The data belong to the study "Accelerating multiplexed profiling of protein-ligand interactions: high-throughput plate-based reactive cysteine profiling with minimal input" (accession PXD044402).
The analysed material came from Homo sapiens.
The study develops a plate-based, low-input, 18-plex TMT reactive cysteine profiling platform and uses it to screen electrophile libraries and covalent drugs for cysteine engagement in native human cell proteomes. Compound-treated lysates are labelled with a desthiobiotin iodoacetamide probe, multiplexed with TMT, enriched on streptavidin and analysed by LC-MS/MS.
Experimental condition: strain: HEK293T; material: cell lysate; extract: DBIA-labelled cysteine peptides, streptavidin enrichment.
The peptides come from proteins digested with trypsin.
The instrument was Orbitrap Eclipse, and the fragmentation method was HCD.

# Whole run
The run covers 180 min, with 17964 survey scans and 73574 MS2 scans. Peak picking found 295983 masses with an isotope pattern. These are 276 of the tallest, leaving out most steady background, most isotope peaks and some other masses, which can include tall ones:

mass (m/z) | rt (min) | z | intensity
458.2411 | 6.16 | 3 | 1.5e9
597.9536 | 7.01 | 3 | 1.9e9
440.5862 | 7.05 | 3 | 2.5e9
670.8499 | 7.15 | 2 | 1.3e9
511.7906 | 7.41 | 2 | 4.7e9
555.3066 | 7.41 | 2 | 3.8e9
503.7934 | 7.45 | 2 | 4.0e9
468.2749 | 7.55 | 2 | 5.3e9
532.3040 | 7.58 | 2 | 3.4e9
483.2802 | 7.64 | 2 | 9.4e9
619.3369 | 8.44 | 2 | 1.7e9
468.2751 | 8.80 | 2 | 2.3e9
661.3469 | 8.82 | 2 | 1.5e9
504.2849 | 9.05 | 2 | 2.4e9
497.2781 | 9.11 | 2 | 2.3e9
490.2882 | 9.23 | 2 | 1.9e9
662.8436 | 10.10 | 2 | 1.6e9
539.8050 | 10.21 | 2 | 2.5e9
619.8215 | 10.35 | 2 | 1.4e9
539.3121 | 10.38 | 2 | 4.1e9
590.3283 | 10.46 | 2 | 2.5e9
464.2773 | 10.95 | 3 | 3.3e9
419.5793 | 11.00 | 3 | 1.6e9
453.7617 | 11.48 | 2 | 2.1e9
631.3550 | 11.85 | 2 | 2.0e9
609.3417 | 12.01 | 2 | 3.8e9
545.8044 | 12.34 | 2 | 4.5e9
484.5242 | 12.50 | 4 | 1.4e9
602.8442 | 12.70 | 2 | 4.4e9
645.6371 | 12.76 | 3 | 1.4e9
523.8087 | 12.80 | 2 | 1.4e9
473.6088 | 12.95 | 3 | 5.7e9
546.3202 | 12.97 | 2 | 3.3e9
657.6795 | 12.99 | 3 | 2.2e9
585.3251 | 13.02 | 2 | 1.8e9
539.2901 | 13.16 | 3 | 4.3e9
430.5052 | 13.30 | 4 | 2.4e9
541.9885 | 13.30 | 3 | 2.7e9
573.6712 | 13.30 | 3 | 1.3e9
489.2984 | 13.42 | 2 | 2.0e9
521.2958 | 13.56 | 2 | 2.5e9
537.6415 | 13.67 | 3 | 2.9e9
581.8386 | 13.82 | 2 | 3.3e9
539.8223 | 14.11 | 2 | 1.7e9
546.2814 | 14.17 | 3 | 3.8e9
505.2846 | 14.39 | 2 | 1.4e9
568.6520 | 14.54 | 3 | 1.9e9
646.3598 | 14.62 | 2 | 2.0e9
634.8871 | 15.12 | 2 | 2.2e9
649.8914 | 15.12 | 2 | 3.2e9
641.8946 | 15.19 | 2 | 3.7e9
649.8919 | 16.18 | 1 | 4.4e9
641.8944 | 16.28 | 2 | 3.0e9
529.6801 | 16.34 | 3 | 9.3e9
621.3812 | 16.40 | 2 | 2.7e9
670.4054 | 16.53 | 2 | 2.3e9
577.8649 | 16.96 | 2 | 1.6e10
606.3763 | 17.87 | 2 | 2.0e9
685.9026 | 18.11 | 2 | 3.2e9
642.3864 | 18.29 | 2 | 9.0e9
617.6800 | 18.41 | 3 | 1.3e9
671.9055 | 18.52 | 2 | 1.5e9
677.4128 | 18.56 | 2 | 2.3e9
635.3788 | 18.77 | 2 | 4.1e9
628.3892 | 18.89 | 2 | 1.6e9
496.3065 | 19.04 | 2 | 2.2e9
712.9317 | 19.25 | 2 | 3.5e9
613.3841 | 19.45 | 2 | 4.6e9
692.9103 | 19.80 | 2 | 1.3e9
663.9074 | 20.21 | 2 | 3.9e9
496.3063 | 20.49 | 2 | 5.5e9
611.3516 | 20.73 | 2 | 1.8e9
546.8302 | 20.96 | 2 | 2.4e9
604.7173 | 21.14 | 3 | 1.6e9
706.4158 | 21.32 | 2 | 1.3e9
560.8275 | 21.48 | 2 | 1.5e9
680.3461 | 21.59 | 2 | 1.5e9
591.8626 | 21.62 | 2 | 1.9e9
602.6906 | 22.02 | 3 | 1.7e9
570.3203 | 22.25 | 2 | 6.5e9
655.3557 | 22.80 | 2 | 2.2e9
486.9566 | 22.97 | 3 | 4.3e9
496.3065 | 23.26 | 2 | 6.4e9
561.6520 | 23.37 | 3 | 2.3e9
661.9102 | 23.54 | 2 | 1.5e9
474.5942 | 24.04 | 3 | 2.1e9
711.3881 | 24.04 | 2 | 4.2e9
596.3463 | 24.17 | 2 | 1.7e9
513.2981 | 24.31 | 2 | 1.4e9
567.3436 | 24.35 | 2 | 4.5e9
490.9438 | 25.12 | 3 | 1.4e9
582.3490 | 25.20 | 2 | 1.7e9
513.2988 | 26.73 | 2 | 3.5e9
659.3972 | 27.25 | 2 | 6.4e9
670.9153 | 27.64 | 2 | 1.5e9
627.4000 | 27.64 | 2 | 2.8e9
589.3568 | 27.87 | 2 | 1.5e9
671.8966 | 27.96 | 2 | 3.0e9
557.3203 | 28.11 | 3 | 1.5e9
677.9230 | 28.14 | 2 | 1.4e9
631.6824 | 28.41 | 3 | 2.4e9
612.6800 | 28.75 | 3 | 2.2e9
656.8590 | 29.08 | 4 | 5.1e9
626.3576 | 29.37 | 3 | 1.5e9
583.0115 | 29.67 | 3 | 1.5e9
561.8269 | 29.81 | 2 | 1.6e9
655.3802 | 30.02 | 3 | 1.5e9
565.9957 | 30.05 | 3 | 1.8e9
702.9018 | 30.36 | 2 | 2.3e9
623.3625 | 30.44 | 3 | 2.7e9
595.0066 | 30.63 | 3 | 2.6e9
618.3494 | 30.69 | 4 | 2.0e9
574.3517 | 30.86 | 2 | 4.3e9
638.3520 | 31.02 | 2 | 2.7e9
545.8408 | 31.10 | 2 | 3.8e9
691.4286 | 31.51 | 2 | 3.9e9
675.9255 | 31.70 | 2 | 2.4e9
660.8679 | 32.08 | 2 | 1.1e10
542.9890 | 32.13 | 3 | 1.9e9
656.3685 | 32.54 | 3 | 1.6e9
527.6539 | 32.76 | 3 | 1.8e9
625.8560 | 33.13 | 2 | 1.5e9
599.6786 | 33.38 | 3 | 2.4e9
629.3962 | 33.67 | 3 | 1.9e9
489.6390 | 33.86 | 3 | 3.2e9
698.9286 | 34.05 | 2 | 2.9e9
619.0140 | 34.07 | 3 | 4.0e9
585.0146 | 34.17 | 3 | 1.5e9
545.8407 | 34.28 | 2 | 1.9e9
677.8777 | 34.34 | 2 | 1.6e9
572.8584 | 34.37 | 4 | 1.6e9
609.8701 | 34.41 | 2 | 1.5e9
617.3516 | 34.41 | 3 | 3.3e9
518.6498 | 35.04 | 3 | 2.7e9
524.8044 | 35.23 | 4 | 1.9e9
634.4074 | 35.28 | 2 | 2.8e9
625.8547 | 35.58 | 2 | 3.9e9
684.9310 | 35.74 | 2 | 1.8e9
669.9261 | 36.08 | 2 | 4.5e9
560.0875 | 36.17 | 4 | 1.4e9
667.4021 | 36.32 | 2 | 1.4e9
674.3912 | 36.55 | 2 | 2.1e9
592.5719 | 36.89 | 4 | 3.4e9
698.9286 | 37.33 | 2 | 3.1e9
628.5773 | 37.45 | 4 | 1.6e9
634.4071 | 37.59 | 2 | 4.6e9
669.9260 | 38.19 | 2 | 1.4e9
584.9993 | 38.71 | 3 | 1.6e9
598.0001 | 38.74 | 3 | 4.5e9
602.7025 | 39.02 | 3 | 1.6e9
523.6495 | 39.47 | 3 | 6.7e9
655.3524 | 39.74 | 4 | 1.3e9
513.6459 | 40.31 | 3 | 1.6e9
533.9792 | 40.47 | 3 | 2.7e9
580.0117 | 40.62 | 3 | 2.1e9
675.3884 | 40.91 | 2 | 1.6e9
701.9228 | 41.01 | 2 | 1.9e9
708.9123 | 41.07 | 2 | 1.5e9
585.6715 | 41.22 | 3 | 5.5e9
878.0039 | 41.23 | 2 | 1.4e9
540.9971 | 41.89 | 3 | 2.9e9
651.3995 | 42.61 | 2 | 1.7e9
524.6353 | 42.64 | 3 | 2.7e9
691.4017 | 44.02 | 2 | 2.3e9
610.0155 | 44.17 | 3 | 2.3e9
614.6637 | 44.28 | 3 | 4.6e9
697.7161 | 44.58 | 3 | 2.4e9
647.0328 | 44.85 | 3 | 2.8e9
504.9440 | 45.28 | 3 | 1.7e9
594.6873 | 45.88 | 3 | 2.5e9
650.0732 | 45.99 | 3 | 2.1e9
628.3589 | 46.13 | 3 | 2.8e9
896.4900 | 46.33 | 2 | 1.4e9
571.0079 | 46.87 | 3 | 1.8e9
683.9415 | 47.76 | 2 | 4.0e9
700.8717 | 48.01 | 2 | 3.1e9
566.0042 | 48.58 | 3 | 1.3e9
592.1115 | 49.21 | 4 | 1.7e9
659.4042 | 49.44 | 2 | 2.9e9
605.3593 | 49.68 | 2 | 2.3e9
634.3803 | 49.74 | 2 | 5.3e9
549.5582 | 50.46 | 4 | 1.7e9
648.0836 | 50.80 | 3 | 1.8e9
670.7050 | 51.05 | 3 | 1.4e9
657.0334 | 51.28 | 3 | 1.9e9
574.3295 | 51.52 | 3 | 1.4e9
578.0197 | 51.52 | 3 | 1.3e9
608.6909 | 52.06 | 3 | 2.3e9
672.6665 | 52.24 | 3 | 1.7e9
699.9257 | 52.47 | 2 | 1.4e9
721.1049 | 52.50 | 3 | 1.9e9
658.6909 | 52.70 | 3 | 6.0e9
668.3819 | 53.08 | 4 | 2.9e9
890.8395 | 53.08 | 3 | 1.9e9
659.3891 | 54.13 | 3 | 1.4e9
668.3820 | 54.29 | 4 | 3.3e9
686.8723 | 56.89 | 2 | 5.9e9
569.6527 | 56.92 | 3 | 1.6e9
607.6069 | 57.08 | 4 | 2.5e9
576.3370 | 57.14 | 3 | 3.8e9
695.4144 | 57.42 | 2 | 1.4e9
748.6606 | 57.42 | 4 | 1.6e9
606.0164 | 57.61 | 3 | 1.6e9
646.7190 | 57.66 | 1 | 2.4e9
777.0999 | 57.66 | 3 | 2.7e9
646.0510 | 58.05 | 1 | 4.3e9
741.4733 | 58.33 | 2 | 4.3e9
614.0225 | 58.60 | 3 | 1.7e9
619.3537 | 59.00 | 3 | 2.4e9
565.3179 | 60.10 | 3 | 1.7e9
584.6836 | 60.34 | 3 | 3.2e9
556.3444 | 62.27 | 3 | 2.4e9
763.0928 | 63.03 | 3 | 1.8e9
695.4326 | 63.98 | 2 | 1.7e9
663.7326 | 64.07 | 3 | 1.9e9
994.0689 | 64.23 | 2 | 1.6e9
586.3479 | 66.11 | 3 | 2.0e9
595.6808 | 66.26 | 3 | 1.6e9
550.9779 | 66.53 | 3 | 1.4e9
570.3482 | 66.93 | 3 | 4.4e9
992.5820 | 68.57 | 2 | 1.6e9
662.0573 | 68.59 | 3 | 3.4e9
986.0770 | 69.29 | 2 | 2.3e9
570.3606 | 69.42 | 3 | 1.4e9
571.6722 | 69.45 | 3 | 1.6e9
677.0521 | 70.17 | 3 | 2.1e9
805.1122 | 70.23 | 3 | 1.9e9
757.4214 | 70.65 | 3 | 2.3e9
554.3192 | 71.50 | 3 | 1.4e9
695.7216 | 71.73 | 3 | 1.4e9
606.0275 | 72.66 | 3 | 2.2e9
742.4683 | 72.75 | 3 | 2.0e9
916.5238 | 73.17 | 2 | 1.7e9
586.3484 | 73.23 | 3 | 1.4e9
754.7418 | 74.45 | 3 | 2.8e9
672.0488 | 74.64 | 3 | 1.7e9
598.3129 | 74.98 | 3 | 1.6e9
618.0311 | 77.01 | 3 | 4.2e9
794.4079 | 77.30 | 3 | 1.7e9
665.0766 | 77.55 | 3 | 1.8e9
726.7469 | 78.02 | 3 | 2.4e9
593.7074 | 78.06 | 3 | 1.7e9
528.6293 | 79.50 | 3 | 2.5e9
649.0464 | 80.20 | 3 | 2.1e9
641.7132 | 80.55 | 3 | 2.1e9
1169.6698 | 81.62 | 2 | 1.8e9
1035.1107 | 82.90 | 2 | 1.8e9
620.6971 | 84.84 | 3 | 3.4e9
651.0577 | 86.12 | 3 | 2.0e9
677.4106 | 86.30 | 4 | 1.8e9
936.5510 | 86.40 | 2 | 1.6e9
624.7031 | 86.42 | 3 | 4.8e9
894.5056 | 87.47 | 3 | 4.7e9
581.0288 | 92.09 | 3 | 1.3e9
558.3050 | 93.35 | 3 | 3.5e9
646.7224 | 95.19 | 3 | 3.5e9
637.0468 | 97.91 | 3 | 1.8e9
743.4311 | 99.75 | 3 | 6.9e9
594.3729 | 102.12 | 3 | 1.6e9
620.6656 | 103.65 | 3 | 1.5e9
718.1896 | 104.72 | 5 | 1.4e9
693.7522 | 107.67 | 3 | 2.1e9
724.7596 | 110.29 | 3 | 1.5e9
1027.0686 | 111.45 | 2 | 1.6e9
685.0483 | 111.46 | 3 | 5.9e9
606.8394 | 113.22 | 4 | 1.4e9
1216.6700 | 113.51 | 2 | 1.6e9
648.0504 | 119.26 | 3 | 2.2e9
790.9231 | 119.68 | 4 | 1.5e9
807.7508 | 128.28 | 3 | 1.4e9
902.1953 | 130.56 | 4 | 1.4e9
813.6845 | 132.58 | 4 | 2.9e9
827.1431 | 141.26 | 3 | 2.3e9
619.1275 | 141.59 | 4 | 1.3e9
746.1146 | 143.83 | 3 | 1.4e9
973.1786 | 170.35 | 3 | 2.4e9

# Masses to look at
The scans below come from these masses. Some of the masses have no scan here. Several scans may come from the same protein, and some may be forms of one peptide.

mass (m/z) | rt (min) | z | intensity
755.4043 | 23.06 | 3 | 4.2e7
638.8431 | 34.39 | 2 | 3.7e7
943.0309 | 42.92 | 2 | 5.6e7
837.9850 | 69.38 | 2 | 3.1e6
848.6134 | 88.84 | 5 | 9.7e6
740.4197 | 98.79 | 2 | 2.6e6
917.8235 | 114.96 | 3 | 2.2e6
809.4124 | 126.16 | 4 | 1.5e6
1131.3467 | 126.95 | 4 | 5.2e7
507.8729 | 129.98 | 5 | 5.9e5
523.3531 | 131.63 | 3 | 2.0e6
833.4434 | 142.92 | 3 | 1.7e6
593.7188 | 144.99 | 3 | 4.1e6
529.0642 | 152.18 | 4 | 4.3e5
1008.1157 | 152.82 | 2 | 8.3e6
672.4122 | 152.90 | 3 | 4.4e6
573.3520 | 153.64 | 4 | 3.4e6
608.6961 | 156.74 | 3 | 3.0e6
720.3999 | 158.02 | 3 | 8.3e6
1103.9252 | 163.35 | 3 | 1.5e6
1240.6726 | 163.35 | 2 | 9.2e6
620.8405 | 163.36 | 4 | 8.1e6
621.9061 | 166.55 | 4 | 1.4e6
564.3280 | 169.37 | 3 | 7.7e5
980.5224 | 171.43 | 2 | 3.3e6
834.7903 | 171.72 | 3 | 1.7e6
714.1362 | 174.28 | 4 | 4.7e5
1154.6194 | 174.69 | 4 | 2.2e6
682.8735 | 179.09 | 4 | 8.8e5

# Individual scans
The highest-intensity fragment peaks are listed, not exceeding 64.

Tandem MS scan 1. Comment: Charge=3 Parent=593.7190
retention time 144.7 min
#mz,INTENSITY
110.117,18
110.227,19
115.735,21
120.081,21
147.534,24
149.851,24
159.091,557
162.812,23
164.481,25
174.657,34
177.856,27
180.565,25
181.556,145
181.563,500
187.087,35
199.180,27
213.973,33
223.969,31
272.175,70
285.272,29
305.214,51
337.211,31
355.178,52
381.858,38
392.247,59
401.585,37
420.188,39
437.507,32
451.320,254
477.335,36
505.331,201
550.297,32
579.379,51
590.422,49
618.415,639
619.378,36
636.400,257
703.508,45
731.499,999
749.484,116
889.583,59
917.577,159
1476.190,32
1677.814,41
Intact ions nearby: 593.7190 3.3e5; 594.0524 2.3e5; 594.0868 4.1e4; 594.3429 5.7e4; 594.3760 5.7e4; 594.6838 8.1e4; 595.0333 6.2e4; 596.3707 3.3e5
Ion assignments:
y1 +K(+304.21)	451.320
y2 +Q	579.379
y3 +G	636.400
y4 +I	749.484
b1 +(+304.21)-S	392.247
b2 +L	505.331
b3 +L	618.415
b4 +I	731.499
b5 +W	917.577
y3-NH3	619.378
a2	477.335
a3	590.422
a4	703.508
a5	889.583
immonium W	159.091
tag ion	305.214
Top hit: (+304.21)-SLLIWIIGQK(+304.21)
Match probability: 99%
Lower-ranked matches: n/a
Source protein: AP-5 complex subunit mu-1 (AP5M1, Q9H0R1)

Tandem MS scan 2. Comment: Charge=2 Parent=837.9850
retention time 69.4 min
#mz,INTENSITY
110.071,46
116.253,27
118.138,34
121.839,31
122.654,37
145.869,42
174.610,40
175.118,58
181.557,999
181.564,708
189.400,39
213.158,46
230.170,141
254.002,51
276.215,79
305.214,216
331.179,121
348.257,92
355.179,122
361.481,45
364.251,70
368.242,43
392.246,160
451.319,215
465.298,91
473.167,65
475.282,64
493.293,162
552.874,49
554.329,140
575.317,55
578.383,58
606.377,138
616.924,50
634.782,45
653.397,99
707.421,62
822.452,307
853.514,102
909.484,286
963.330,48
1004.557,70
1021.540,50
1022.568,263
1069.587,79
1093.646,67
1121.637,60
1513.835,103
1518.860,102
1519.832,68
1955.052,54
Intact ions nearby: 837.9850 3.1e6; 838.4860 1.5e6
Ion assignments:
y1 +K(+304.21)	451.319
y2 +C	554.329
y3 +V	653.397
y5 +SL	853.514
y7 +TD	1069.587
b1 +(+304.21)-S	392.246
b2 +T	493.293
b3 +L	606.377
b4 +T	707.421
b5 +D	822.452
b6 +S	909.484
b7 +L	1022.568
b8 +V	1121.637
b2-H2O	475.282
b7-H2O	1004.557
a1	364.251
a2	465.298
a3	578.383
a8	1093.646
tag ion	305.214
Top hit: (+304.21)-STLTDSLVCK(+304.21)
Match probability: 99%
Lower-ranked matches: n/a
Source protein: Elongation factor 2 (EEF2, P13639)

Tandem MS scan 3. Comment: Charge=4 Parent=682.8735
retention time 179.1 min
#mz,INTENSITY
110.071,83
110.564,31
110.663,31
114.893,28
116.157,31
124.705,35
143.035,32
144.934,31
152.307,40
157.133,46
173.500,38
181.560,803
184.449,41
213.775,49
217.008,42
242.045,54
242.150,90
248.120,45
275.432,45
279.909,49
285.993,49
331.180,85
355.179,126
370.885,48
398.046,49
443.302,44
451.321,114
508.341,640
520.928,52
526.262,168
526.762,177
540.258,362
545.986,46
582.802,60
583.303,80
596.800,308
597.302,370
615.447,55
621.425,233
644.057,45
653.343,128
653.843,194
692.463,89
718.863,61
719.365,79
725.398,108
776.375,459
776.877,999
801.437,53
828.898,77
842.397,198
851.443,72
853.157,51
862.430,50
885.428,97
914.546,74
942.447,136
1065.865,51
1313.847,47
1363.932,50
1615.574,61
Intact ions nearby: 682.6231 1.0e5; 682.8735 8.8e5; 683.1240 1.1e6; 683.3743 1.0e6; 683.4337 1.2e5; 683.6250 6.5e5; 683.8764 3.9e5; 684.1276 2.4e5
Ion assignments:
y1 +K(+304.21)	451.321
y2 +G	508.341
y3 +L	621.425
y4 +A	692.463
b3 +(+304.21)-C(+57.02)FL	725.398
b4 +C(+57.02)	885.428
b5 +G	942.447
b6 2+ +H	540.258
b7 2+ +L	596.800
b8 2+ +I	653.343
b9 2+ +M	718.863
b10 2+ +D	776.375
int(ALG)	242.150
immonium H	110.071
b7 2+ isotope	597.302
b8 2+ isotope	653.843
b9 2+ isotope	719.365
Top hit: (+304.21)-C(+57.02)FLC(+57.02)GHLIMDMILQALGK(+304.21)
Match probability: 99%
Lower-ranked matches: n/a
Source protein: LIM domain-containing protein 1 (LIMD1, Q9UGP4)

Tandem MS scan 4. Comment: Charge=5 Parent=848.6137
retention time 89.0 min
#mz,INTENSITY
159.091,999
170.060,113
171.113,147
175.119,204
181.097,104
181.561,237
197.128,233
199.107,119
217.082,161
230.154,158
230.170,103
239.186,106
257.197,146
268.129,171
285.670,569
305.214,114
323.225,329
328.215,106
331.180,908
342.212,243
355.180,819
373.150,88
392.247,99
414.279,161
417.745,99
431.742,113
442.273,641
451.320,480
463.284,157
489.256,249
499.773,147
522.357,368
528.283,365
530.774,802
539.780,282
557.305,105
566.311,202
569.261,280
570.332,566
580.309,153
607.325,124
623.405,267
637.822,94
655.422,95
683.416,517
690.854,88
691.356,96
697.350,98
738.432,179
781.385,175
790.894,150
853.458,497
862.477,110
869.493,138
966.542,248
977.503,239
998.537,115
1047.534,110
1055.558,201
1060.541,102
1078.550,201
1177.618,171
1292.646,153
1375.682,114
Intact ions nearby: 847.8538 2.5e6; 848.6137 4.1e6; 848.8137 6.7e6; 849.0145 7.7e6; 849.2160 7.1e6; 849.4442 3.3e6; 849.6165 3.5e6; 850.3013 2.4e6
Ion assignments:
y1 +R	175.119
b1 +(+304.21)-H	442.273
b2 +Q	570.332
b2 2+	285.670
b3 +L	683.416
b3 2+	342.212
b4 +W	869.493
b5 +E	998.537
b5 2+	499.773
b6 +G	1055.558
b6 2+	528.283
y9-NH3	1078.550
y9-NH3 2+	539.780
b11-NH3 2+	790.894
a1	414.279
a3	655.422
int(WEG)	373.150
immonium W	159.091
tag ion	305.214
Top hit: (+304.21)-HQLWEGWPTSATDDSM(+15.99)C(+57.02)LAESGLSYPC(+57.02)HRLTVGR isolated at M+1
Match probability: 40%
Lower-ranked matches: (+304.21)-HQLWEGWPTSATDDSMC(+57.02)LAESGLSYPC(+57.02)H(+15.99)RLTVGR isolated at M+1 (prob. 15%)
Same sequence; the site is what is uncertain.
Source protein: FAS-associated factor 1 (FAF1, Q9UNN5), if the peptide is right

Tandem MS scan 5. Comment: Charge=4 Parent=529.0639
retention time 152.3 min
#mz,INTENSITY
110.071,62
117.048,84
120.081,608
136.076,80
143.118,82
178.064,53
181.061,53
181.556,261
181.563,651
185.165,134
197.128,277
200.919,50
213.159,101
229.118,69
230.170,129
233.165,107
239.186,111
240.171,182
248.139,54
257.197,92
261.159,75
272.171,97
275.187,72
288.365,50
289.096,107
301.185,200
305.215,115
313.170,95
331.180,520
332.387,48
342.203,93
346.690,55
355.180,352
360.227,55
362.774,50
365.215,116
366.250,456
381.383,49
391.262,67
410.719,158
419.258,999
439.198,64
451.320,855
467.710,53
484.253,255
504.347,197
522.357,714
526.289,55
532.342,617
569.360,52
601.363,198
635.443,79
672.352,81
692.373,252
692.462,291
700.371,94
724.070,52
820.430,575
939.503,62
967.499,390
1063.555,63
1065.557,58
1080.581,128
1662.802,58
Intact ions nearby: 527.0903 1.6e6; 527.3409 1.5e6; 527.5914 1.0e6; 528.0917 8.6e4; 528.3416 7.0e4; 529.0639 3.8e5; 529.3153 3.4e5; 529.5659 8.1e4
Ion assignments:
y1 +K(+304.21)	451.320
y2 +A	522.357
y3 +L	635.443
y4 +G	692.462
b1 +(+304.21)-N	419.258
b2 +I	532.342
b3 +C(+57.02)	692.373
b4 +Q	820.430
b5 +F	967.499
b6 +L	1080.581
b6-NH3	1063.555
a1	391.262
a2	504.347
a5	939.503
int(LV-CO)	185.165
int(LV)	213.159
int(VE)	229.118
int(FL-CO)	233.165
int(FL)	261.159
int(C(+57.02)Q)	289.096
int(LVE)	342.203
int(FLV)	360.227
immonium F	120.081
tag ion	305.215
Top hit: (+304.21)-NIC(+57.02)QFLVEIGLAK(+304.21)
Match probability: 99%
Lower-ranked matches: n/a
Source protein: Eukaryotic translation initiation factor 1 (EIF1, P41567)

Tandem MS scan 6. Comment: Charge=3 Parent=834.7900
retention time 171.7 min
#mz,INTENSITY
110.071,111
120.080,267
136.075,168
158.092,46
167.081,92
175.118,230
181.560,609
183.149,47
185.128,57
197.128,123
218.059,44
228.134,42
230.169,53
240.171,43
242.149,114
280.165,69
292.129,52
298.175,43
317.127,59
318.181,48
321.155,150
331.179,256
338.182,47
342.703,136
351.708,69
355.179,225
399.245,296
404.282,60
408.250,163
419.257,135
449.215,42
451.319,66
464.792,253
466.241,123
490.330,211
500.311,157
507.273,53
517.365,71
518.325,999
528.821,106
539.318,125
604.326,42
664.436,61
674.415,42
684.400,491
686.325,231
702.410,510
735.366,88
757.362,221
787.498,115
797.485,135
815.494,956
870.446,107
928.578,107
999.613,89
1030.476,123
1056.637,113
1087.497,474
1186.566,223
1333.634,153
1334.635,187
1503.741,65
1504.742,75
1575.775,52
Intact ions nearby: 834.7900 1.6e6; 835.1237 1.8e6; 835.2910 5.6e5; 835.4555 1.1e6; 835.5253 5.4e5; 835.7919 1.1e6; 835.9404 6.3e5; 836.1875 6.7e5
Ion assignments:
y1 +R	175.118
y2 +Y	338.182
y4 +GA	466.241
y6 +GY	686.325
y7 +A	757.362
y8 +L	870.446
y9 +C(+57.02)	1030.476
y10 +G	1087.497
y11 +V	1186.566
y12 +F	1333.634
y14 +GL	1503.741
b2 +(+304.21)-GG	419.257
b3 +V	518.325
b5 +PS	702.410
b6 +L	815.494
b7 +I	928.578
b8 +A	999.613
b9 +G	1056.637
y1-NH3	158.092
y2-NH3	321.155
y4-NH3	449.215
b3-H2O	500.311
b5-H2O	684.400
b6-H2O	797.485
a3	490.330
a5	674.415
a6	787.498
int(IA)	185.128
int(VP)	197.128
int(GC(+57.02))	218.059
int(IAG)	242.149
int(PSL-H2O)	280.165
int(AGY)	292.129
int(PSL)	298.175
int(VGC(+57.02))	317.127
int(GLF)	318.181
int(PSLIAG)	539.318
immonium F	120.080
immonium Y	136.075
y12 isotope	1334.635
y14 isotope	1504.742
Top hit: (+304.21)-GGVPSLIAGLFVGC(+57.02)LAGYGAYR
Match probability: 99%
Lower-ranked matches: n/a
Source protein: Transmembrane protein 14A (TMEM14A, Q9Y6G1)

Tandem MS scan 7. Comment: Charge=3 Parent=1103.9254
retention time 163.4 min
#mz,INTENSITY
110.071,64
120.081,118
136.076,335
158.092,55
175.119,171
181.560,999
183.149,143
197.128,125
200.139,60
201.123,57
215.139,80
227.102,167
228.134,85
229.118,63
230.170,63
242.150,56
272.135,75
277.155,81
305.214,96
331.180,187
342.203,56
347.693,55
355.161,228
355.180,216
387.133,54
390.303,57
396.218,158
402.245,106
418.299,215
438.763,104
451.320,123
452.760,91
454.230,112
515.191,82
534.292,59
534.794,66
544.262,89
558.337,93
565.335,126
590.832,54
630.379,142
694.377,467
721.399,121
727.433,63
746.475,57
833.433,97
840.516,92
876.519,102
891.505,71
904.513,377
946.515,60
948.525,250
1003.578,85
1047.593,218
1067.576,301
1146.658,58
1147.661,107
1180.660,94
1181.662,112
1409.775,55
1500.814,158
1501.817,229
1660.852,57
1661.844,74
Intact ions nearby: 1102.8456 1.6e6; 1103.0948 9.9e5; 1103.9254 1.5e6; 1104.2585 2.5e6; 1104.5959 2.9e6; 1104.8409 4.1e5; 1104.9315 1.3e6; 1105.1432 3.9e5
Ion assignments:
y1 +R	175.119
y3 +LN	402.245
y5 +GV	558.337
y6 +Y	721.399
y8 +GI	891.505
y9 +G	948.525
y10 +V	1047.593
y11 +V	1146.658
y14 +PEQ	1500.814
y15 +C(+57.02)	1660.852
b1 +(+304.21)-L	418.299
b2 +M(+15.99)	565.335
b3 +E	694.377
b5 +PI	904.513
b6 +Y	1067.576
b7 +L	1180.660
y1-NH3	158.092
y2-NH3	272.135
b3-CH4SO	630.379
b4-CH4SO	727.433
b5-CH4SO	840.516
b6-CH4SO	1003.578
a1	390.303
a5	876.519
int(GGI)	228.134
int(LVE)	342.203
int(PEQ)	355.161
int(C(+57.02)PE)	387.133
int(PEQV)	454.230
int(QC(+57.02)PE)	515.191
immonium Y	136.076
tag ion	305.214
b7 isotope	1181.662
y14 isotope	1501.817
y15 isotope	1661.844
Top hit: (+304.21)-LM(+15.99)EPIYLVEIQC(+57.02)PEQVVGGIYGVLNR
Match probability: 99%
Lower-ranked matches: n/a
Source protein: Elongation factor 2 (EEF2, P13639)

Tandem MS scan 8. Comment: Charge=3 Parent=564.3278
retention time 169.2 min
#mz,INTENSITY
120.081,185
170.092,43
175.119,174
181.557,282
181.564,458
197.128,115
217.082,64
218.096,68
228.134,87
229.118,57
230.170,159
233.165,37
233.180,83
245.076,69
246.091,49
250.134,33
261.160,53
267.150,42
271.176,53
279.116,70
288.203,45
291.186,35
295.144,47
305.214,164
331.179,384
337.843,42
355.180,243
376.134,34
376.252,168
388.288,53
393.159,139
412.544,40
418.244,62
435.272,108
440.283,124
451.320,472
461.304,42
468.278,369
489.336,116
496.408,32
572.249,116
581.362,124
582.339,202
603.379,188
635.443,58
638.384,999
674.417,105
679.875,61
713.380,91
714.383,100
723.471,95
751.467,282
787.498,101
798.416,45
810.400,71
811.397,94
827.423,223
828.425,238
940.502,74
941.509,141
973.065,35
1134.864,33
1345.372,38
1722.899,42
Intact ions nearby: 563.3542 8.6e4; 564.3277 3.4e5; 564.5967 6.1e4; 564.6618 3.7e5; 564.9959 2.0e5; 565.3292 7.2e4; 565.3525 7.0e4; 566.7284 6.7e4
Ion assignments:
y1 +R	175.119
y2 +I	288.203
y3 +F	435.272
y4 +F	582.339
y5 +M	713.380
y6 +N	827.423
y7 +I	940.502
b1 +(+304.21)-Y	468.278
b2 +L	581.362
b3 +G	638.384
b4 +I	751.467
y2-NH3	271.176
y3-NH3	418.244
y6-NH3	810.400
a1	440.283
a4	723.471
int(NMF)	393.159
immonium F	120.081
tag ion	305.214
Top hit: (+304.21)-YLGIINMFFIR
Match probability: 99%
Lower-ranked matches: n/a
Source protein: C2 domain-containing protein 5 (C2CD5, Q86YS7)

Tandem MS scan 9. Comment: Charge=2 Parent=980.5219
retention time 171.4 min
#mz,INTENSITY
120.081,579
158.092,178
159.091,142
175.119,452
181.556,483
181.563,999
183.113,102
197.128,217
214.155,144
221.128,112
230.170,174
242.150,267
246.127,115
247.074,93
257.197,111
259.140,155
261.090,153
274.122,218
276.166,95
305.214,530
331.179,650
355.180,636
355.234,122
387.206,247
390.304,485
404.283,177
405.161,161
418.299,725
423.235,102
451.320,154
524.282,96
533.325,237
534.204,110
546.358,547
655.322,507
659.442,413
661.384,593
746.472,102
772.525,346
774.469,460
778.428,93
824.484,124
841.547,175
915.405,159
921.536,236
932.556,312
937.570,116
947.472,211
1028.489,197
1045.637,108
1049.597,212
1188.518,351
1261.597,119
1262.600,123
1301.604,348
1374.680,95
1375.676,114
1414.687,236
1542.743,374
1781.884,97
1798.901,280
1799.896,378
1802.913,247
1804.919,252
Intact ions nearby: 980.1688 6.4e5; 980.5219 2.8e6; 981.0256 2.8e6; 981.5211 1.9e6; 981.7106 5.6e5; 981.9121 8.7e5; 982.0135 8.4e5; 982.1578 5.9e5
Ion assignments:
y1 +R	175.119
y2 +T	276.166
y3 +F	423.235
y4 +T	524.282
y5 +M	655.322
y7 +ME	915.405
y8 +L	1028.489
y9 +C(+57.02)	1188.518
y10 +L	1301.604
y11 +L	1414.687
y12 +Q	1542.743
b1 +(+304.21)-I	418.299
b2 +Q	546.358
b3 +L	659.442
b4 +L	772.525
b5 +C(+57.02)	932.556
b6 +L	1045.637
y1-NH3	158.092
y2-NH3	259.140
a1	390.304
int(QLL)	355.234
int(LLC(+57.02))	387.206
int(C(+57.02)LM)	405.161
int(C(+57.02)LME)	534.204
immonium F	120.081
tag ion	305.214
Top hit: (+304.21)-IQLLC(+57.02)LMEMTFTR
Match probability: 99%
Lower-ranked matches: n/a
Source protein: 26S proteasome non-ATPase regulatory subunit 13 (PSMD13, Q9UNM6)

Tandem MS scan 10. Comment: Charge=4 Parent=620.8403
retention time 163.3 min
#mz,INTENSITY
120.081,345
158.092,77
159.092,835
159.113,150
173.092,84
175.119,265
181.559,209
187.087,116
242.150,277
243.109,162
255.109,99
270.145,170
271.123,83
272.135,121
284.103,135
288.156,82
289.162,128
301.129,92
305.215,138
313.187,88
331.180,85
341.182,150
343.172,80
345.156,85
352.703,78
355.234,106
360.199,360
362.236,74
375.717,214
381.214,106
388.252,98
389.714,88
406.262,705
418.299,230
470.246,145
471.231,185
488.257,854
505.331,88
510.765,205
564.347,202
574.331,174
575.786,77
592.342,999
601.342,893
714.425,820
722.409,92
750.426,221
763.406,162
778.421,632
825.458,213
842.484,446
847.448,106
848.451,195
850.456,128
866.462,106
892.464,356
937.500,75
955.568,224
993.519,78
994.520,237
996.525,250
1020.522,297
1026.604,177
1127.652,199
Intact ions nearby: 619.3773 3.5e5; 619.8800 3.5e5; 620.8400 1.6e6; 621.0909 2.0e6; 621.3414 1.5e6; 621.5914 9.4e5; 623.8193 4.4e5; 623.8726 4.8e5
Ion assignments:
y1 +R	175.119
y2 +N	289.162
y3 +A	360.199
y4 +Q	488.257
y5 +L	601.342
y6 +L	714.425
y7 +Q	842.484
y8 +L	955.568
y9 +A	1026.604
y10 +T	1127.652
b1 +(+304.21)-T	406.262
b2 +W	592.342
b3 +W	778.421
b4 +N	892.464
b5 +Q	1020.522
y1-NH3	158.092
y2-NH3	272.135
y3-NH3	343.172
y4-H2O	470.246
y4-NH3	471.231
y7-NH3	825.458
b2-H2O	574.331
a2	564.347
a3	750.426
int(TA)	173.092
int(LQ)	242.150
int(NQ)	243.109
int(SVT-H2O)	270.145
int(SVT)	288.156
int(WN)	301.129
int(ALQ)	313.187
int(LQL)	355.234
immonium F	120.081
immonium W	159.092
tag ion	305.215
Top hit: (+304.21)-TWWNQFSVTALQLLQANR
Match probability: 99%
Lower-ranked matches: n/a
Source protein: Synaptic vesicle membrane protein VAT-1 homolog (VAT1, Q99536)

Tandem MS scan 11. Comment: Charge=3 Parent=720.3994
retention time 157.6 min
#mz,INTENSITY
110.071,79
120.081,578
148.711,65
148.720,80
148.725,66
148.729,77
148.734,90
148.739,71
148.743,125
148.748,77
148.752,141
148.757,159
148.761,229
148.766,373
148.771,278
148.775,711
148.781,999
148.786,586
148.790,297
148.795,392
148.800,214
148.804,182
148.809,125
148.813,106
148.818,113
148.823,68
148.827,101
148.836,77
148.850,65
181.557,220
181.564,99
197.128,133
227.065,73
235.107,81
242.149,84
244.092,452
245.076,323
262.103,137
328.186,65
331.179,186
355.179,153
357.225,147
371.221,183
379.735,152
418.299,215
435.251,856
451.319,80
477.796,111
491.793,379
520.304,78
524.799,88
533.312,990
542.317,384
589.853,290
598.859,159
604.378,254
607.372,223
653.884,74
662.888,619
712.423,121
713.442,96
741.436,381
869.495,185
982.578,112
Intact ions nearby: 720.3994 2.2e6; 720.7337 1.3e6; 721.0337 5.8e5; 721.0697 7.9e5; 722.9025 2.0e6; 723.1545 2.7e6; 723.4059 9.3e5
Ion assignments:
y2 +QD	262.103
b1 +(+304.21)-L	418.299
b2 +W	604.378
b3 +H	741.436
b3 2+	371.221
b4 +Q	869.495
b4 2+	435.251
b5 +L	982.578
b5 2+	491.793
b6 2+ +T	542.317
b7 2+ +L	598.859
b8 2+ +Q	662.888
b9 2+ +V	712.423
y2-H2O	244.092
y2-NH3	245.076
b6-H2O 2+	533.312
b7-H2O 2+	589.853
b8-H2O 2+	653.884
a3	713.442
int(QL)	242.149
int(VLD)	328.186
immonium H	110.071
immonium F	120.081
Top hit: (+304.21)-LWHQLTLQVLDFVQD
Match probability: 99%
Lower-ranked matches: n/a
Source protein: 26S proteasome non-ATPase regulatory subunit 13 (PSMD13, Q9UNM6)

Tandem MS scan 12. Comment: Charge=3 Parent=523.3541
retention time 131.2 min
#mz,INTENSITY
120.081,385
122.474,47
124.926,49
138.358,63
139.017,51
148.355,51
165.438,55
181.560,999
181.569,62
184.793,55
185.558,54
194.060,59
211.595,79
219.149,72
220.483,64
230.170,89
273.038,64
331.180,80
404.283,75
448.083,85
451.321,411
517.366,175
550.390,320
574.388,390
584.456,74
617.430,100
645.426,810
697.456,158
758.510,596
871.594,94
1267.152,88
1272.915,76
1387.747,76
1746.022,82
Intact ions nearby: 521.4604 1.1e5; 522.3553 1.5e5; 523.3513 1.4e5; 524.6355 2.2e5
Ion assignments:
y1 +K(+304.21)	451.321
y2 +V	550.390
y3 +F	697.456
b1 +(+304.21)-V	404.283
b2 +L	517.366
b3 +G	574.388
b4 +A	645.426
b5 +L	758.510
b6 +L	871.594
a4	617.430
immonium F	120.081
Top hit: (+304.21)-VLGALLFVK(+304.21)
Match probability: 99%
Lower-ranked matches: n/a
Source protein: Trafficking protein particle complex subunit 5 (TRAPPC5, Q8IUR0)

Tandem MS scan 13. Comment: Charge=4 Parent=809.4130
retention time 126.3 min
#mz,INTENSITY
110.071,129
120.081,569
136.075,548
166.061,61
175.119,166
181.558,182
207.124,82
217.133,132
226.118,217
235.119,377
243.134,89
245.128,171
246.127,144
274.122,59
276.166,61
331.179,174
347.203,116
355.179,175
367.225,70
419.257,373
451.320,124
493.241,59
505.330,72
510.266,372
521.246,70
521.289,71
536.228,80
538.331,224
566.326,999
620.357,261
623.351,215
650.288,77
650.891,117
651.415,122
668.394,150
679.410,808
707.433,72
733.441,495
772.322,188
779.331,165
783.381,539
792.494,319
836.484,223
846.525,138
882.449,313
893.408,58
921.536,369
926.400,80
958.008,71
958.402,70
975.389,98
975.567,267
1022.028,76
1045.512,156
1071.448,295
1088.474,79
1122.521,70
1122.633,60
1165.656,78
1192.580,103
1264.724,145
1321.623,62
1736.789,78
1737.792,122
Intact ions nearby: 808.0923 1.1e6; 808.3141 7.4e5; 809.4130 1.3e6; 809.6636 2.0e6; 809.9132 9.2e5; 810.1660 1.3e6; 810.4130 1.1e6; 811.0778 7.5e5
Ion assignments:
y1 +R	175.119
y2 +T	276.166
y3 +A	347.203
y4 +Y	510.266
y5 +I	623.351
y6 +C(+57.02)	783.381
y7 +V	882.449
y8 +Y	1045.512
y9 +F	1192.580
y10 +E	1321.623
y14	1736.789
b1 +(+304.21)-N	419.257
b2 +F	566.326
b3 +L	679.410
b4 +I	792.494
b5 +E	921.536
b7 +PF	1165.656
b8 +V	1264.724
b15 2+	1022.028
y4-NH3	493.241
a2	538.331
a3	651.415
int(PH-CO)	207.124
int(PF-CO)	217.133
int(PH)	235.119
int(IE)	243.134
int(PF)	245.128
int(C(+57.02)I-CO)	246.127
int(C(+57.02)I)	274.122
int(PHSQA)	521.246
int(PHSQAE)	650.288
immonium H	110.071
immonium F	120.081
immonium Y	136.075
y14 isotope	1737.792
Top hit: (+304.21)-NFLIEPFVPHSQAEEFYVC(+57.02)IYATR
Match probability: 99%
Lower-ranked matches: n/a
Source protein: ATP-citrate synthase (ACLY, P53396)

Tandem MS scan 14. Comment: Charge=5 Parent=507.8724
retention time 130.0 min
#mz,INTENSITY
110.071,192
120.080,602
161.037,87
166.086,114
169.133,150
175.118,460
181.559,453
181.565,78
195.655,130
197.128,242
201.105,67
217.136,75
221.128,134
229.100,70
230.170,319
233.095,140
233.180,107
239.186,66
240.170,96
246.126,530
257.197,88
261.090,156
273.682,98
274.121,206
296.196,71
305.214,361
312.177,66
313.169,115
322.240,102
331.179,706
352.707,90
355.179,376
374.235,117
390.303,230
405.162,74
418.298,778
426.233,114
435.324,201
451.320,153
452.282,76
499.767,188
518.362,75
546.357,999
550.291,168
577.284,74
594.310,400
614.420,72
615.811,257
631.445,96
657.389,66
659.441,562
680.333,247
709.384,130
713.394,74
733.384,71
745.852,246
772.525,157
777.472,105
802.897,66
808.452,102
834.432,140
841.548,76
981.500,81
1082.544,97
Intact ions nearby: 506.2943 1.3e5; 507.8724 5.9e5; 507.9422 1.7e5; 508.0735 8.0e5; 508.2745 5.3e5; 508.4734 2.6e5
Compared with scan 9, this peptide measures about 575.30 Da heavier. Shared peaks include that scan's b1, b2, b3, b4 and y1.
Ion assignments:
y1 +R	175.118
y2 +H	312.177
y5 +PAN	594.310
y7 2+ +TR	426.233
y8 2+ +F	499.767
y9 2+ +T	550.291
y10 2+ +M	615.811
y11 2+ +E	680.333
y12 2+ +M	745.852
b1 +(+304.21)-I	418.298
b2 +Q	546.357
b3 +L	659.441
b4 +L	772.525
y5-NH3	577.284
y6-NH3	733.384
y7-NH3	834.432
y8-NH3	981.500
y9-NH3	1082.544
a1	390.303
a2	518.362
a3	631.445
int(MT)	233.095
int(LC(+57.02)-CO)	246.126
int(ME)	261.090
int(LC(+57.02))	274.121
int(C(+57.02)LM)	405.162
immonium H	110.071
immonium F	120.080
tag ion	305.214
Top hit: (+304.21)-IQLLC(+57.02)LMEMTFTRPANHR
Match probability: 99%
Lower-ranked matches: n/a
Source protein: 26S proteasome non-ATPase regulatory subunit 13 (PSMD13, Q9UNM6)

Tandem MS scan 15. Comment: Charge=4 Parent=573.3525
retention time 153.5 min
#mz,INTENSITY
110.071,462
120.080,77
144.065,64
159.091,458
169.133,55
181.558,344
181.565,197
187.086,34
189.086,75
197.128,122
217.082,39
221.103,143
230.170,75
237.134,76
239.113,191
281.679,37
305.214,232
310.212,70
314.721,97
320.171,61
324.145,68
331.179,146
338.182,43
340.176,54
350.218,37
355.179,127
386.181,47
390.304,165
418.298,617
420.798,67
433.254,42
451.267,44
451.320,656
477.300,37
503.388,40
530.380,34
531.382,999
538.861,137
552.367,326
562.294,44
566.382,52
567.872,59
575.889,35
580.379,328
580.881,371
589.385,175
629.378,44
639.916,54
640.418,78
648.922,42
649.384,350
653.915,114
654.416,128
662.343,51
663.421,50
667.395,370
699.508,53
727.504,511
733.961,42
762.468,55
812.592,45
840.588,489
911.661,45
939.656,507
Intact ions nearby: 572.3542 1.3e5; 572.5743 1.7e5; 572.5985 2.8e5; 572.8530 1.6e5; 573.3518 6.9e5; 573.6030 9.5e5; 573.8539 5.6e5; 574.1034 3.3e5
Ion assignments:
y1 +K(+304.21)	451.320
y2 +T	552.367
y3 +D	667.395
b1 +(+304.21)-L	418.298
b2 +L	531.382
b4 +PV	727.504
b5 +L	840.588
b6 +V	939.656
b7 2+ +H	538.861
b8 2+ +T	589.385
y3-H2O	649.384
y4-H2O	762.468
b8-H2O 2+	580.379
b9-H2O 2+	653.915
a1	390.304
a2	503.388
a4	699.508
a5	812.592
a6	911.661
int(PV-CO)	169.133
int(DT-CO)	189.086
int(PV)	197.128
int(DT)	217.082
int(HT-H2O)	221.103
int(VH)	237.134
int(HT)	239.113
int(LPV)	310.212
int(VHT-H2O)	320.171
int(VHT)	338.182
int(LVH)	350.218
int(HTF)	386.181
int(LVHT)	451.267
immonium H	110.071
immonium F	120.080
immonium W	159.091
tag ion	305.214
b8-H2O 2+ isotope	580.881
b9-H2O 2+ isotope	654.416
Top hit: (+304.21)-LLPVLVHTFWIDTK(+304.21)
Match probability: 99%
Lower-ranked matches: n/a
Source protein: Metaxin-1 (MTX1, Q13505)

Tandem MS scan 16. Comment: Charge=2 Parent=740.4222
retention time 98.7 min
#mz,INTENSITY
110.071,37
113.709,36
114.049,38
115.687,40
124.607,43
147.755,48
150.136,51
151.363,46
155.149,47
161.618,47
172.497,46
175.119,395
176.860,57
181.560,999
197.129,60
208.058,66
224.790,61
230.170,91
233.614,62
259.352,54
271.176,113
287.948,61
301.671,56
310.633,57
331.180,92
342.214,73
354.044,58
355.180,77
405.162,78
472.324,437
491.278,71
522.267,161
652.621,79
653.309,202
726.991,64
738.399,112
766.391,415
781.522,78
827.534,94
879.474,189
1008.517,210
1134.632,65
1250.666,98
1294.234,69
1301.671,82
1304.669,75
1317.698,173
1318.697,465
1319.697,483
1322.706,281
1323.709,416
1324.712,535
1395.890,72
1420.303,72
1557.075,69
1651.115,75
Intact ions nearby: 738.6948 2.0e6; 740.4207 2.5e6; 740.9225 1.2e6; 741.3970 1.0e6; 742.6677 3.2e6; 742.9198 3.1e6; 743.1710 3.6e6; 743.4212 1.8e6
Ion assignments:
y1 +R	175.119
y4 +LAL	472.324
y7 +LIE	827.534
b2 +(+304.21)-GC(+57.02)	522.267
b3 +M	653.309
b4 +L	766.391
b5 +I	879.474
b6 +E	1008.517
y2-NH3	271.176
y3-NH3	342.214
a4	738.399
int(C(+57.02)ML)	405.162
Top hit: (+304.21)-GC(+57.02)MLIELALR
Match probability: 99%
Lower-ranked matches: n/a
Source protein: Golgi phosphoprotein 3 (GOLPH3, Q9H4A6)

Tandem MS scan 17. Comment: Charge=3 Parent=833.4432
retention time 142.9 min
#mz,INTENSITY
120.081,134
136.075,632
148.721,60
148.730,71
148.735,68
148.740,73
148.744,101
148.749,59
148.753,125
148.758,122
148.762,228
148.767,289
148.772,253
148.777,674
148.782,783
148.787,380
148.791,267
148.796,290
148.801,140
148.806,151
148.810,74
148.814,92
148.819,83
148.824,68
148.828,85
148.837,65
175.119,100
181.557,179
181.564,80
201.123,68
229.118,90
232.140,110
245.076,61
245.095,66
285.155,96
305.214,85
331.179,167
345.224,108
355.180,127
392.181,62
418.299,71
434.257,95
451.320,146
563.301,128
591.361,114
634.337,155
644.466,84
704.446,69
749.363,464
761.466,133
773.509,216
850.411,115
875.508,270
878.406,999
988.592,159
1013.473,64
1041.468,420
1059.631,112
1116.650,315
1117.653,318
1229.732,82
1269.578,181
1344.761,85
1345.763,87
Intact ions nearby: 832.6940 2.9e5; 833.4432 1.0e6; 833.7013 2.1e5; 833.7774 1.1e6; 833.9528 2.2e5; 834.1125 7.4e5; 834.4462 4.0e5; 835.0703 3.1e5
Ion assignments:
y1 +R	175.119
y2 +G	232.140
y3 +L	345.224
y5 +FV	591.361
y6 +I	704.446
y7 +G	761.466
y8 +N	875.508
y9 +L	988.592
y10 +A	1059.631
y11 +G	1116.650
y12 +I	1229.732
y13 +D	1344.761
b1 +(+304.21)-E	434.257
b2 +E	563.301
b3 +A	634.337
b4 +D	749.363
b5 +E	878.406
b6 +Y	1041.468
b8 +ID	1269.578
a5	850.411
a6	1013.473
int(ID-CO)	201.123
int(ID)	229.118
int(DE)	245.076
int(LNG)	285.155
int(YID)	392.181
immonium F	120.081
immonium Y	136.075
tag ion	305.214
y11 isotope	1117.653
y13 isotope	1345.763
Top hit: (+304.21)-EEADEYIDIGALNGIFVLGR
Match probability: 99%
Lower-ranked matches: n/a
Source protein: ATP-citrate synthase (ACLY, P53396)

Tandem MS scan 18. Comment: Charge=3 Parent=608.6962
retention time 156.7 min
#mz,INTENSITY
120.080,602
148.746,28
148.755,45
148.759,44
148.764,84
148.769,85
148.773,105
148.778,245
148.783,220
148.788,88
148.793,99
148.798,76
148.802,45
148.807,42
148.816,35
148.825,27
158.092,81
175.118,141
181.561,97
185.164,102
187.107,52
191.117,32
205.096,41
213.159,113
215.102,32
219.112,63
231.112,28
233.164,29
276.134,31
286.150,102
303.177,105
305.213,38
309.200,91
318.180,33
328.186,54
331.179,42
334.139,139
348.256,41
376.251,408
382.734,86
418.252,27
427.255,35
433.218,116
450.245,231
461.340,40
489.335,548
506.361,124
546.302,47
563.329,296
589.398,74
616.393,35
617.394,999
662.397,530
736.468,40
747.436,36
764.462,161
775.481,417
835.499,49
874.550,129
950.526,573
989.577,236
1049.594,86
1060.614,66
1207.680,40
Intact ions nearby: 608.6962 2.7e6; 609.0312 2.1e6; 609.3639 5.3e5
Ion assignments:
y1 +R	175.118
y3 +GA	303.177
y4 +F	450.245
y5 +L	563.329
y6 +V	662.397
y7 +I	775.481
y8 +V	874.550
y9 +D	989.577
y10 +A	1060.614
y11 +F	1207.680
b1 +(+304.21)-A	376.251
b2 +L	489.335
b3 +Q	617.394
b4 +F	764.462
b5 +A	835.499
b6 +D	950.526
b7 +V	1049.594
y1-NH3	158.092
y3-NH3	286.150
y4-NH3	433.218
y5-NH3	546.302
b4-NH3	747.436
a1	348.256
a2	461.340
a3	589.398
a4	736.468
int(VI-CO)	185.164
int(DV-CO)	187.107
int(FA-CO)	191.117
int(FG)	205.096
int(VI)	213.159
int(DV)	215.102
int(FA)	219.112
int(QF)	276.134
int(LFG)	318.180
int(DVI)	328.186
int(FAD)	334.139
int(DVIV)	427.255
immonium F	120.080
tag ion	305.213
Top hit: (+304.21)-ALQFADVIVLFGAR
Match probability: 99%
Lower-ranked matches: n/a
Source protein: 2-hydroxyacyl-CoA lyase 1 (HACL1, Q9UJ83)

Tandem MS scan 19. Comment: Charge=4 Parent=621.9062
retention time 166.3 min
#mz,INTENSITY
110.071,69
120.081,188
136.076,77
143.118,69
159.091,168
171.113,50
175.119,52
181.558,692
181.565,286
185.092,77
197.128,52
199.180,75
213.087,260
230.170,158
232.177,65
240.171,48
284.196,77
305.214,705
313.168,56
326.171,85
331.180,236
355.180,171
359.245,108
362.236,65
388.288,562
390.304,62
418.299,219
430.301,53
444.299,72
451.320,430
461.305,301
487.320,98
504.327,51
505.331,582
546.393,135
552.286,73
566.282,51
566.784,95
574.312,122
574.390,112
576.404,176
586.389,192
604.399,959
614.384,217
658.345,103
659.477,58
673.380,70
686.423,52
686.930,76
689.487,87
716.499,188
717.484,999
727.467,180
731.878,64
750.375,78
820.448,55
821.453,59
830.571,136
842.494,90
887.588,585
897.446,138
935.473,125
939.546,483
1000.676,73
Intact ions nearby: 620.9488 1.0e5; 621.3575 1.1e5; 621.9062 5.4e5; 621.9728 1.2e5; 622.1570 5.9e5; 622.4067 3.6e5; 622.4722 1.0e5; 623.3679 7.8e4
Ion assignments:
y1 +K(+304.21)	451.320
y2 +Y	614.384
y3 +L	727.467
y4 +D	842.494
y5 +P	939.546
y6 2+ +K(+304.21)	686.423
b1 +(+304.21)-L	418.299
b2 +S	505.331
b3 +V	604.399
b4 +I	717.484
b5 +L	830.571
b6 +G	887.588
b7 +L	1000.676
b2-H2O	487.320
b3-H2O	586.389
a1	390.304
a3	576.404
a4	689.487
int(LG-CO)	143.118
int(LG)	171.113
int(PD-CO)	185.092
int(PD)	213.087
int(ILG)	284.196
int(PDL)	326.171
int(LK(+304.21))	546.393
int(LLK(+304.21))	659.477
int(GLLK(+304.21))	716.499
immonium Y	136.076
tag ion	305.214
y6 2+ isotope	686.930
Top hit: (+304.21)-LSVILGLLK(+304.21)PDLYK(+304.21)
Match probability: 99%
Lower-ranked matches: n/a
Source protein: TELO2-interacting protein 2 (TTI2, Q6NXR4)

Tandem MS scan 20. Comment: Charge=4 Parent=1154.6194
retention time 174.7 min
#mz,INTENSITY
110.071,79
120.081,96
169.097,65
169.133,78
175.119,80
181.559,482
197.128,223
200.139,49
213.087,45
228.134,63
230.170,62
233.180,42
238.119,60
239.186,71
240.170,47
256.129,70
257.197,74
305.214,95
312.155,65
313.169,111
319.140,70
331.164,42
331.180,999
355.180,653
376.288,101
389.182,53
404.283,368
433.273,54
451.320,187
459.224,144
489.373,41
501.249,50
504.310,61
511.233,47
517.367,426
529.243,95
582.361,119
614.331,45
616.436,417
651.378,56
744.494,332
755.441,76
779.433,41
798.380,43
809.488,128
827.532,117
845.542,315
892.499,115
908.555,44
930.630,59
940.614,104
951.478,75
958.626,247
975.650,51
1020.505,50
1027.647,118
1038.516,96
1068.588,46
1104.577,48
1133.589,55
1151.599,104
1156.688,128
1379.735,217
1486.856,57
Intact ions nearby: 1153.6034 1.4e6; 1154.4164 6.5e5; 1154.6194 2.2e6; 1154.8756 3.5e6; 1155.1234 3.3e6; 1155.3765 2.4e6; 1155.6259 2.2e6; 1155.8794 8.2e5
Ion assignments:
y1 +K(+304.21)	451.320
y4 +PPV	744.494
y5 +T	845.542
y6 +L	958.626
b1 +(+304.21)-V	404.283
y5-H2O	827.532
y6-H2O	940.614
a1	376.288
tag ion	305.214
Top hit: (+304.21)-VGEC(+57.02)EASAM(+15.99)LPLEC(+57.02)QYLN(+0.98)K(+304.21)NALTTLAGPLTPPVK(+304.21)
Match probability: 25%
Lower-ranked matches: (+304.21)-VGEC(+57.02)EASAM(+15.99)LPLEC(+57.02)QYLNK(+304.21)N(+0.98)ALTTLAGPLTPPVK(+304.21) (prob. 25%); (+304.21)-VGEC(+57.02)EASAM(+15.99)LPLEC(+57.02)Q(+0.98)YLNK(+304.21)NALTTLAGPLTPPVK(+304.21) (prob. 5%); (+304.21)-VGEC(+57.02)EASAM(+15.99)LPLEC(+57.02)QYLNK(+304.21)NALTTLAGPLTPPVK(+304.21) isolated at M+1 (prob. 5%)
A deamidated peptide is hard to tell from a heavier isotope of the unmodified one.
Source protein: Negative elongation factor A (NELFA, Q9H3P2), if the peptide is right

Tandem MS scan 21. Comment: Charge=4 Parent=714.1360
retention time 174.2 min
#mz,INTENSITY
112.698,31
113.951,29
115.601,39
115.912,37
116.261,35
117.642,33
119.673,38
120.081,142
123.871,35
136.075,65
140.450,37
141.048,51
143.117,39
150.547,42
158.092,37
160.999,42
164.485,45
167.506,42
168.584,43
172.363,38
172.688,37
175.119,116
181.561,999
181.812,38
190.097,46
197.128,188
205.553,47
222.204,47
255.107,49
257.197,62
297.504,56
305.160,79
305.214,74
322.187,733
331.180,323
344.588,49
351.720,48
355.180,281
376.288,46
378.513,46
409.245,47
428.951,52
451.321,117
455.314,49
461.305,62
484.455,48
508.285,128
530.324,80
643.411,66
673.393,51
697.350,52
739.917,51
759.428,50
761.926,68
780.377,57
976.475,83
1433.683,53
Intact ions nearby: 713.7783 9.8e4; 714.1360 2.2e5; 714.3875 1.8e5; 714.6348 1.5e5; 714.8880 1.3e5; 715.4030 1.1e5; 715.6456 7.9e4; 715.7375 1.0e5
Ion assignments: none made
Top hit: unassigned

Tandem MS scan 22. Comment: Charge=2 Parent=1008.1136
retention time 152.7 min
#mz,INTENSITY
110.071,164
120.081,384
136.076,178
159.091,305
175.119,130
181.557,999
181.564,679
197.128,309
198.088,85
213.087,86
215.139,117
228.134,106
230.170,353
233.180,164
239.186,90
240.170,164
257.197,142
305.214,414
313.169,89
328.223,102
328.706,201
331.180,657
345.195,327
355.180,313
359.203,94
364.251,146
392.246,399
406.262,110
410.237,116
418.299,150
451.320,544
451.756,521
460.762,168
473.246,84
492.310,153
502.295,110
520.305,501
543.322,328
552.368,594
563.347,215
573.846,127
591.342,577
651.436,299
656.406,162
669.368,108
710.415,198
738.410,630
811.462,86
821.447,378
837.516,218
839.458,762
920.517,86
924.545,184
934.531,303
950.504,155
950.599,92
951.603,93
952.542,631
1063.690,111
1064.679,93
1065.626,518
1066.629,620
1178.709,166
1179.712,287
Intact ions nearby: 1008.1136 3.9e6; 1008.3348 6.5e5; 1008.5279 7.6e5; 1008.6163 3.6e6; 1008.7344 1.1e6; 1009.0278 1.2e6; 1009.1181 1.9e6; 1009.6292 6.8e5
Ion assignments:
y1 +K(+304.21)	451.320
y2 +T	552.368
y3 +V	651.436
y4 +W	837.516
y5 +L	950.599
y6 +L	1063.690
b1 +(+304.21)-S	392.246
b2 +Q	520.305
b3 +A	591.342
b4 +F	738.410
b5 +T	839.458
b6 +L	952.542
b7 +L	1065.626
b8 +L	1178.709
b2-H2O	502.295
b5-H2O	821.447
b6-H2O	934.531
a1	364.251
a2	492.310
a3	563.347
a4	710.415
a5	811.462
a6	924.545
int(TL-H2O)	197.128
int(TL)	215.139
int(TLL)	328.223
immonium F	120.081
immonium W	159.091
tag ion	305.214
y5 isotope	951.603
b7 isotope	1066.629
Top hit: (+304.21)-SQAFTLLLWVTK(+304.21)
Match probability: 99%
Lower-ranked matches: n/a
Source protein: MMS19 nucleotide excision repair protein homolog (MMS19, Q96T76)

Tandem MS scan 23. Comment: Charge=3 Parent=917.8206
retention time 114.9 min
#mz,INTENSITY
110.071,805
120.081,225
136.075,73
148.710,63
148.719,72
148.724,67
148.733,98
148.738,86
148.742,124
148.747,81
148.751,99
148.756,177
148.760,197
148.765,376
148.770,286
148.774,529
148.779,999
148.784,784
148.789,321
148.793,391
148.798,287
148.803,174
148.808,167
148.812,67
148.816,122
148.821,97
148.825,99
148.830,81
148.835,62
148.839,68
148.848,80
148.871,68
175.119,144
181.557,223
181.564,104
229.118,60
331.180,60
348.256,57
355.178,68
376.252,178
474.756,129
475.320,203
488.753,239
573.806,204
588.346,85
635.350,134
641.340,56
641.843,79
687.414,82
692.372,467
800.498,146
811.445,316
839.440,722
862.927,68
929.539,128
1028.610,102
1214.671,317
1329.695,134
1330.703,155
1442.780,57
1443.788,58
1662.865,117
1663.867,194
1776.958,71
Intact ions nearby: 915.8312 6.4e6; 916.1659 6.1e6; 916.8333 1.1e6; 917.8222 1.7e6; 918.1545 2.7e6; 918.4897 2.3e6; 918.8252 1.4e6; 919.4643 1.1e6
Ion assignments:
y1 +R	175.119
y6	588.346
y7 +V	687.414
y8 +L	800.498
y9 +E	929.539
y10 +V	1028.610
y12 +GE	1214.671
y13 +D	1329.695
y14 +L	1442.780
y16 +GY	1662.865
b1 +(+304.21)-A	376.252
b2 +V	475.320
b3 +C(+57.02)	635.350
b4 +G	692.372
b5 +F	839.440
b6 2+ +H	488.753
b8 2+ +LG	573.806
a1	348.256
a5	811.445
immonium H	110.071
immonium F	120.081
immonium Y	136.075
y13 isotope	1330.703
y14 isotope	1443.788
y16 isotope	1663.867
Top hit: (+304.21)-AVC(+57.02)GFHLGYLDGEVELVSGVVAR
Match probability: 99%
Lower-ranked matches: n/a
Source protein: Synaptic vesicle membrane protein VAT-1 homolog (VAT1, Q99536)

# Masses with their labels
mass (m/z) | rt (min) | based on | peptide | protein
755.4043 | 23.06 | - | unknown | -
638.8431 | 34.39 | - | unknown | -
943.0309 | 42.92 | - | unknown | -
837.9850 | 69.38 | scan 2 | (+304.21)-STLTDSLVCK(+304.21) | EEF2
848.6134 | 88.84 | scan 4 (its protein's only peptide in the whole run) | (+304.21)-HQLWEGWPTSATDDSM(+15.99)C(+57.02)LAESGLSYPC(+57.02)HRLTVGR isolated at M+1 (only a guess) | FAF1, if the peptide is right (rests on one peptide)
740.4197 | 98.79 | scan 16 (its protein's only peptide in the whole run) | (+304.21)-GC(+57.02)MLIELALR | GOLPH3 (rests on one peptide)
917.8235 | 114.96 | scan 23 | (+304.21)-AVC(+57.02)GFHLGYLDGEVELVSGVVAR | VAT1
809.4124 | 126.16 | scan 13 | (+304.21)-NFLIEPFVPHSQAEEFYVC(+57.02)IYATR | ACLY
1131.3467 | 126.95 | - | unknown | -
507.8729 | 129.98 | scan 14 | (+304.21)-IQLLC(+57.02)LMEMTFTRPANHR | PSMD13
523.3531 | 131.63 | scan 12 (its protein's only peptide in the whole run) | (+304.21)-VLGALLFVK(+304.21) | TRAPPC5 (rests on one peptide)
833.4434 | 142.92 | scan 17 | (+304.21)-EEADEYIDIGALNGIFVLGR | ACLY
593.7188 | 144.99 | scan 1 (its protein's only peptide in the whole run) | (+304.21)-SLLIWIIGQK(+304.21) | AP5M1 (rests on one peptide)
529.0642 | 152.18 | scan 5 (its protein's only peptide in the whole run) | (+304.21)-NIC(+57.02)QFLVEIGLAK(+304.21) | EIF1 (rests on one peptide)
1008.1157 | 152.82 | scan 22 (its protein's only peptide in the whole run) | (+304.21)-SQAFTLLLWVTK(+304.21) | MMS19 (rests on one peptide)
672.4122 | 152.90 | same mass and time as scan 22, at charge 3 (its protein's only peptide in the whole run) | (+304.21)-SQAFTLLLWVTK(+304.21) | MMS19 (rests on one peptide)
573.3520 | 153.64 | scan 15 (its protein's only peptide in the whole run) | (+304.21)-LLPVLVHTFWIDTK(+304.21) | MTX1 (rests on one peptide)
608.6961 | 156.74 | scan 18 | (+304.21)-ALQFADVIVLFGAR | HACL1
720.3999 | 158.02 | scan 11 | (+304.21)-LWHQLTLQVLDFVQD | PSMD13
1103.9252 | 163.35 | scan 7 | (+304.21)-LM(+15.99)EPIYLVEIQC(+57.02)PEQVVGGIYGVLNR | EEF2
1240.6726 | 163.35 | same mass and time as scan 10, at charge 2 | (+304.21)-TWWNQFSVTALQLLQANR | VAT1
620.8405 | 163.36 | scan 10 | (+304.21)-TWWNQFSVTALQLLQANR | VAT1
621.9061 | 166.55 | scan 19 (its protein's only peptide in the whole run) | (+304.21)-LSVILGLLK(+304.21)PDLYK(+304.21) | TTI2 (rests on one peptide)
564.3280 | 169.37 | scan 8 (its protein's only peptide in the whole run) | (+304.21)-YLGIINMFFIR | C2CD5 (rests on one peptide)
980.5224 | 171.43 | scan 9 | (+304.21)-IQLLC(+57.02)LMEMTFTR | PSMD13
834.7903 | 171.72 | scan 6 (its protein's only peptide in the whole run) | (+304.21)-GGVPSLIAGLFVGC(+57.02)LAGYGAYR | TMEM14A (rests on one peptide)
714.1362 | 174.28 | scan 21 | unknown | -
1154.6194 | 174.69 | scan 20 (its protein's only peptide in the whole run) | (+304.21)-VGEC(+57.02)EASAM(+15.99)LPLEC(+57.02)QYLN(+0.98)K(+304.21)NALTTLAGPLTPPVK(+304.21) (only a guess) | NELFA, if the peptide is right (rests on one peptide)
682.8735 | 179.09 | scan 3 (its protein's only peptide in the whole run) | (+304.21)-C(+57.02)FLC(+57.02)GHLIMDMILQALGK(+304.21) | LIMD1 (rests on one peptide)

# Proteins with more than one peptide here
- Scans 2 and 7: 2 peptides of Elongation factor 2 (EEF2, P13639). These scans cover residues 33-42 and 740-765 of its 858 residues.
- Scans 9, 11 and 14: 3 peptides of 26S proteasome non-ATPase regulatory subunit 13 (PSMD13, Q9UNM6). These scans cover residues 33-47 and 272-289 of its 376 residues.
- Scans 10 and 23: 2 peptides of Synaptic vesicle membrane protein VAT-1 homolog (VAT1, Q99536). These scans cover residues 304-344 of its 393 residues.
- Scans 13 and 17: 2 peptides of ATP-citrate synthase (ACLY, P53396). These scans cover residues 104-127 and 1046-1065 of its 1101 residues.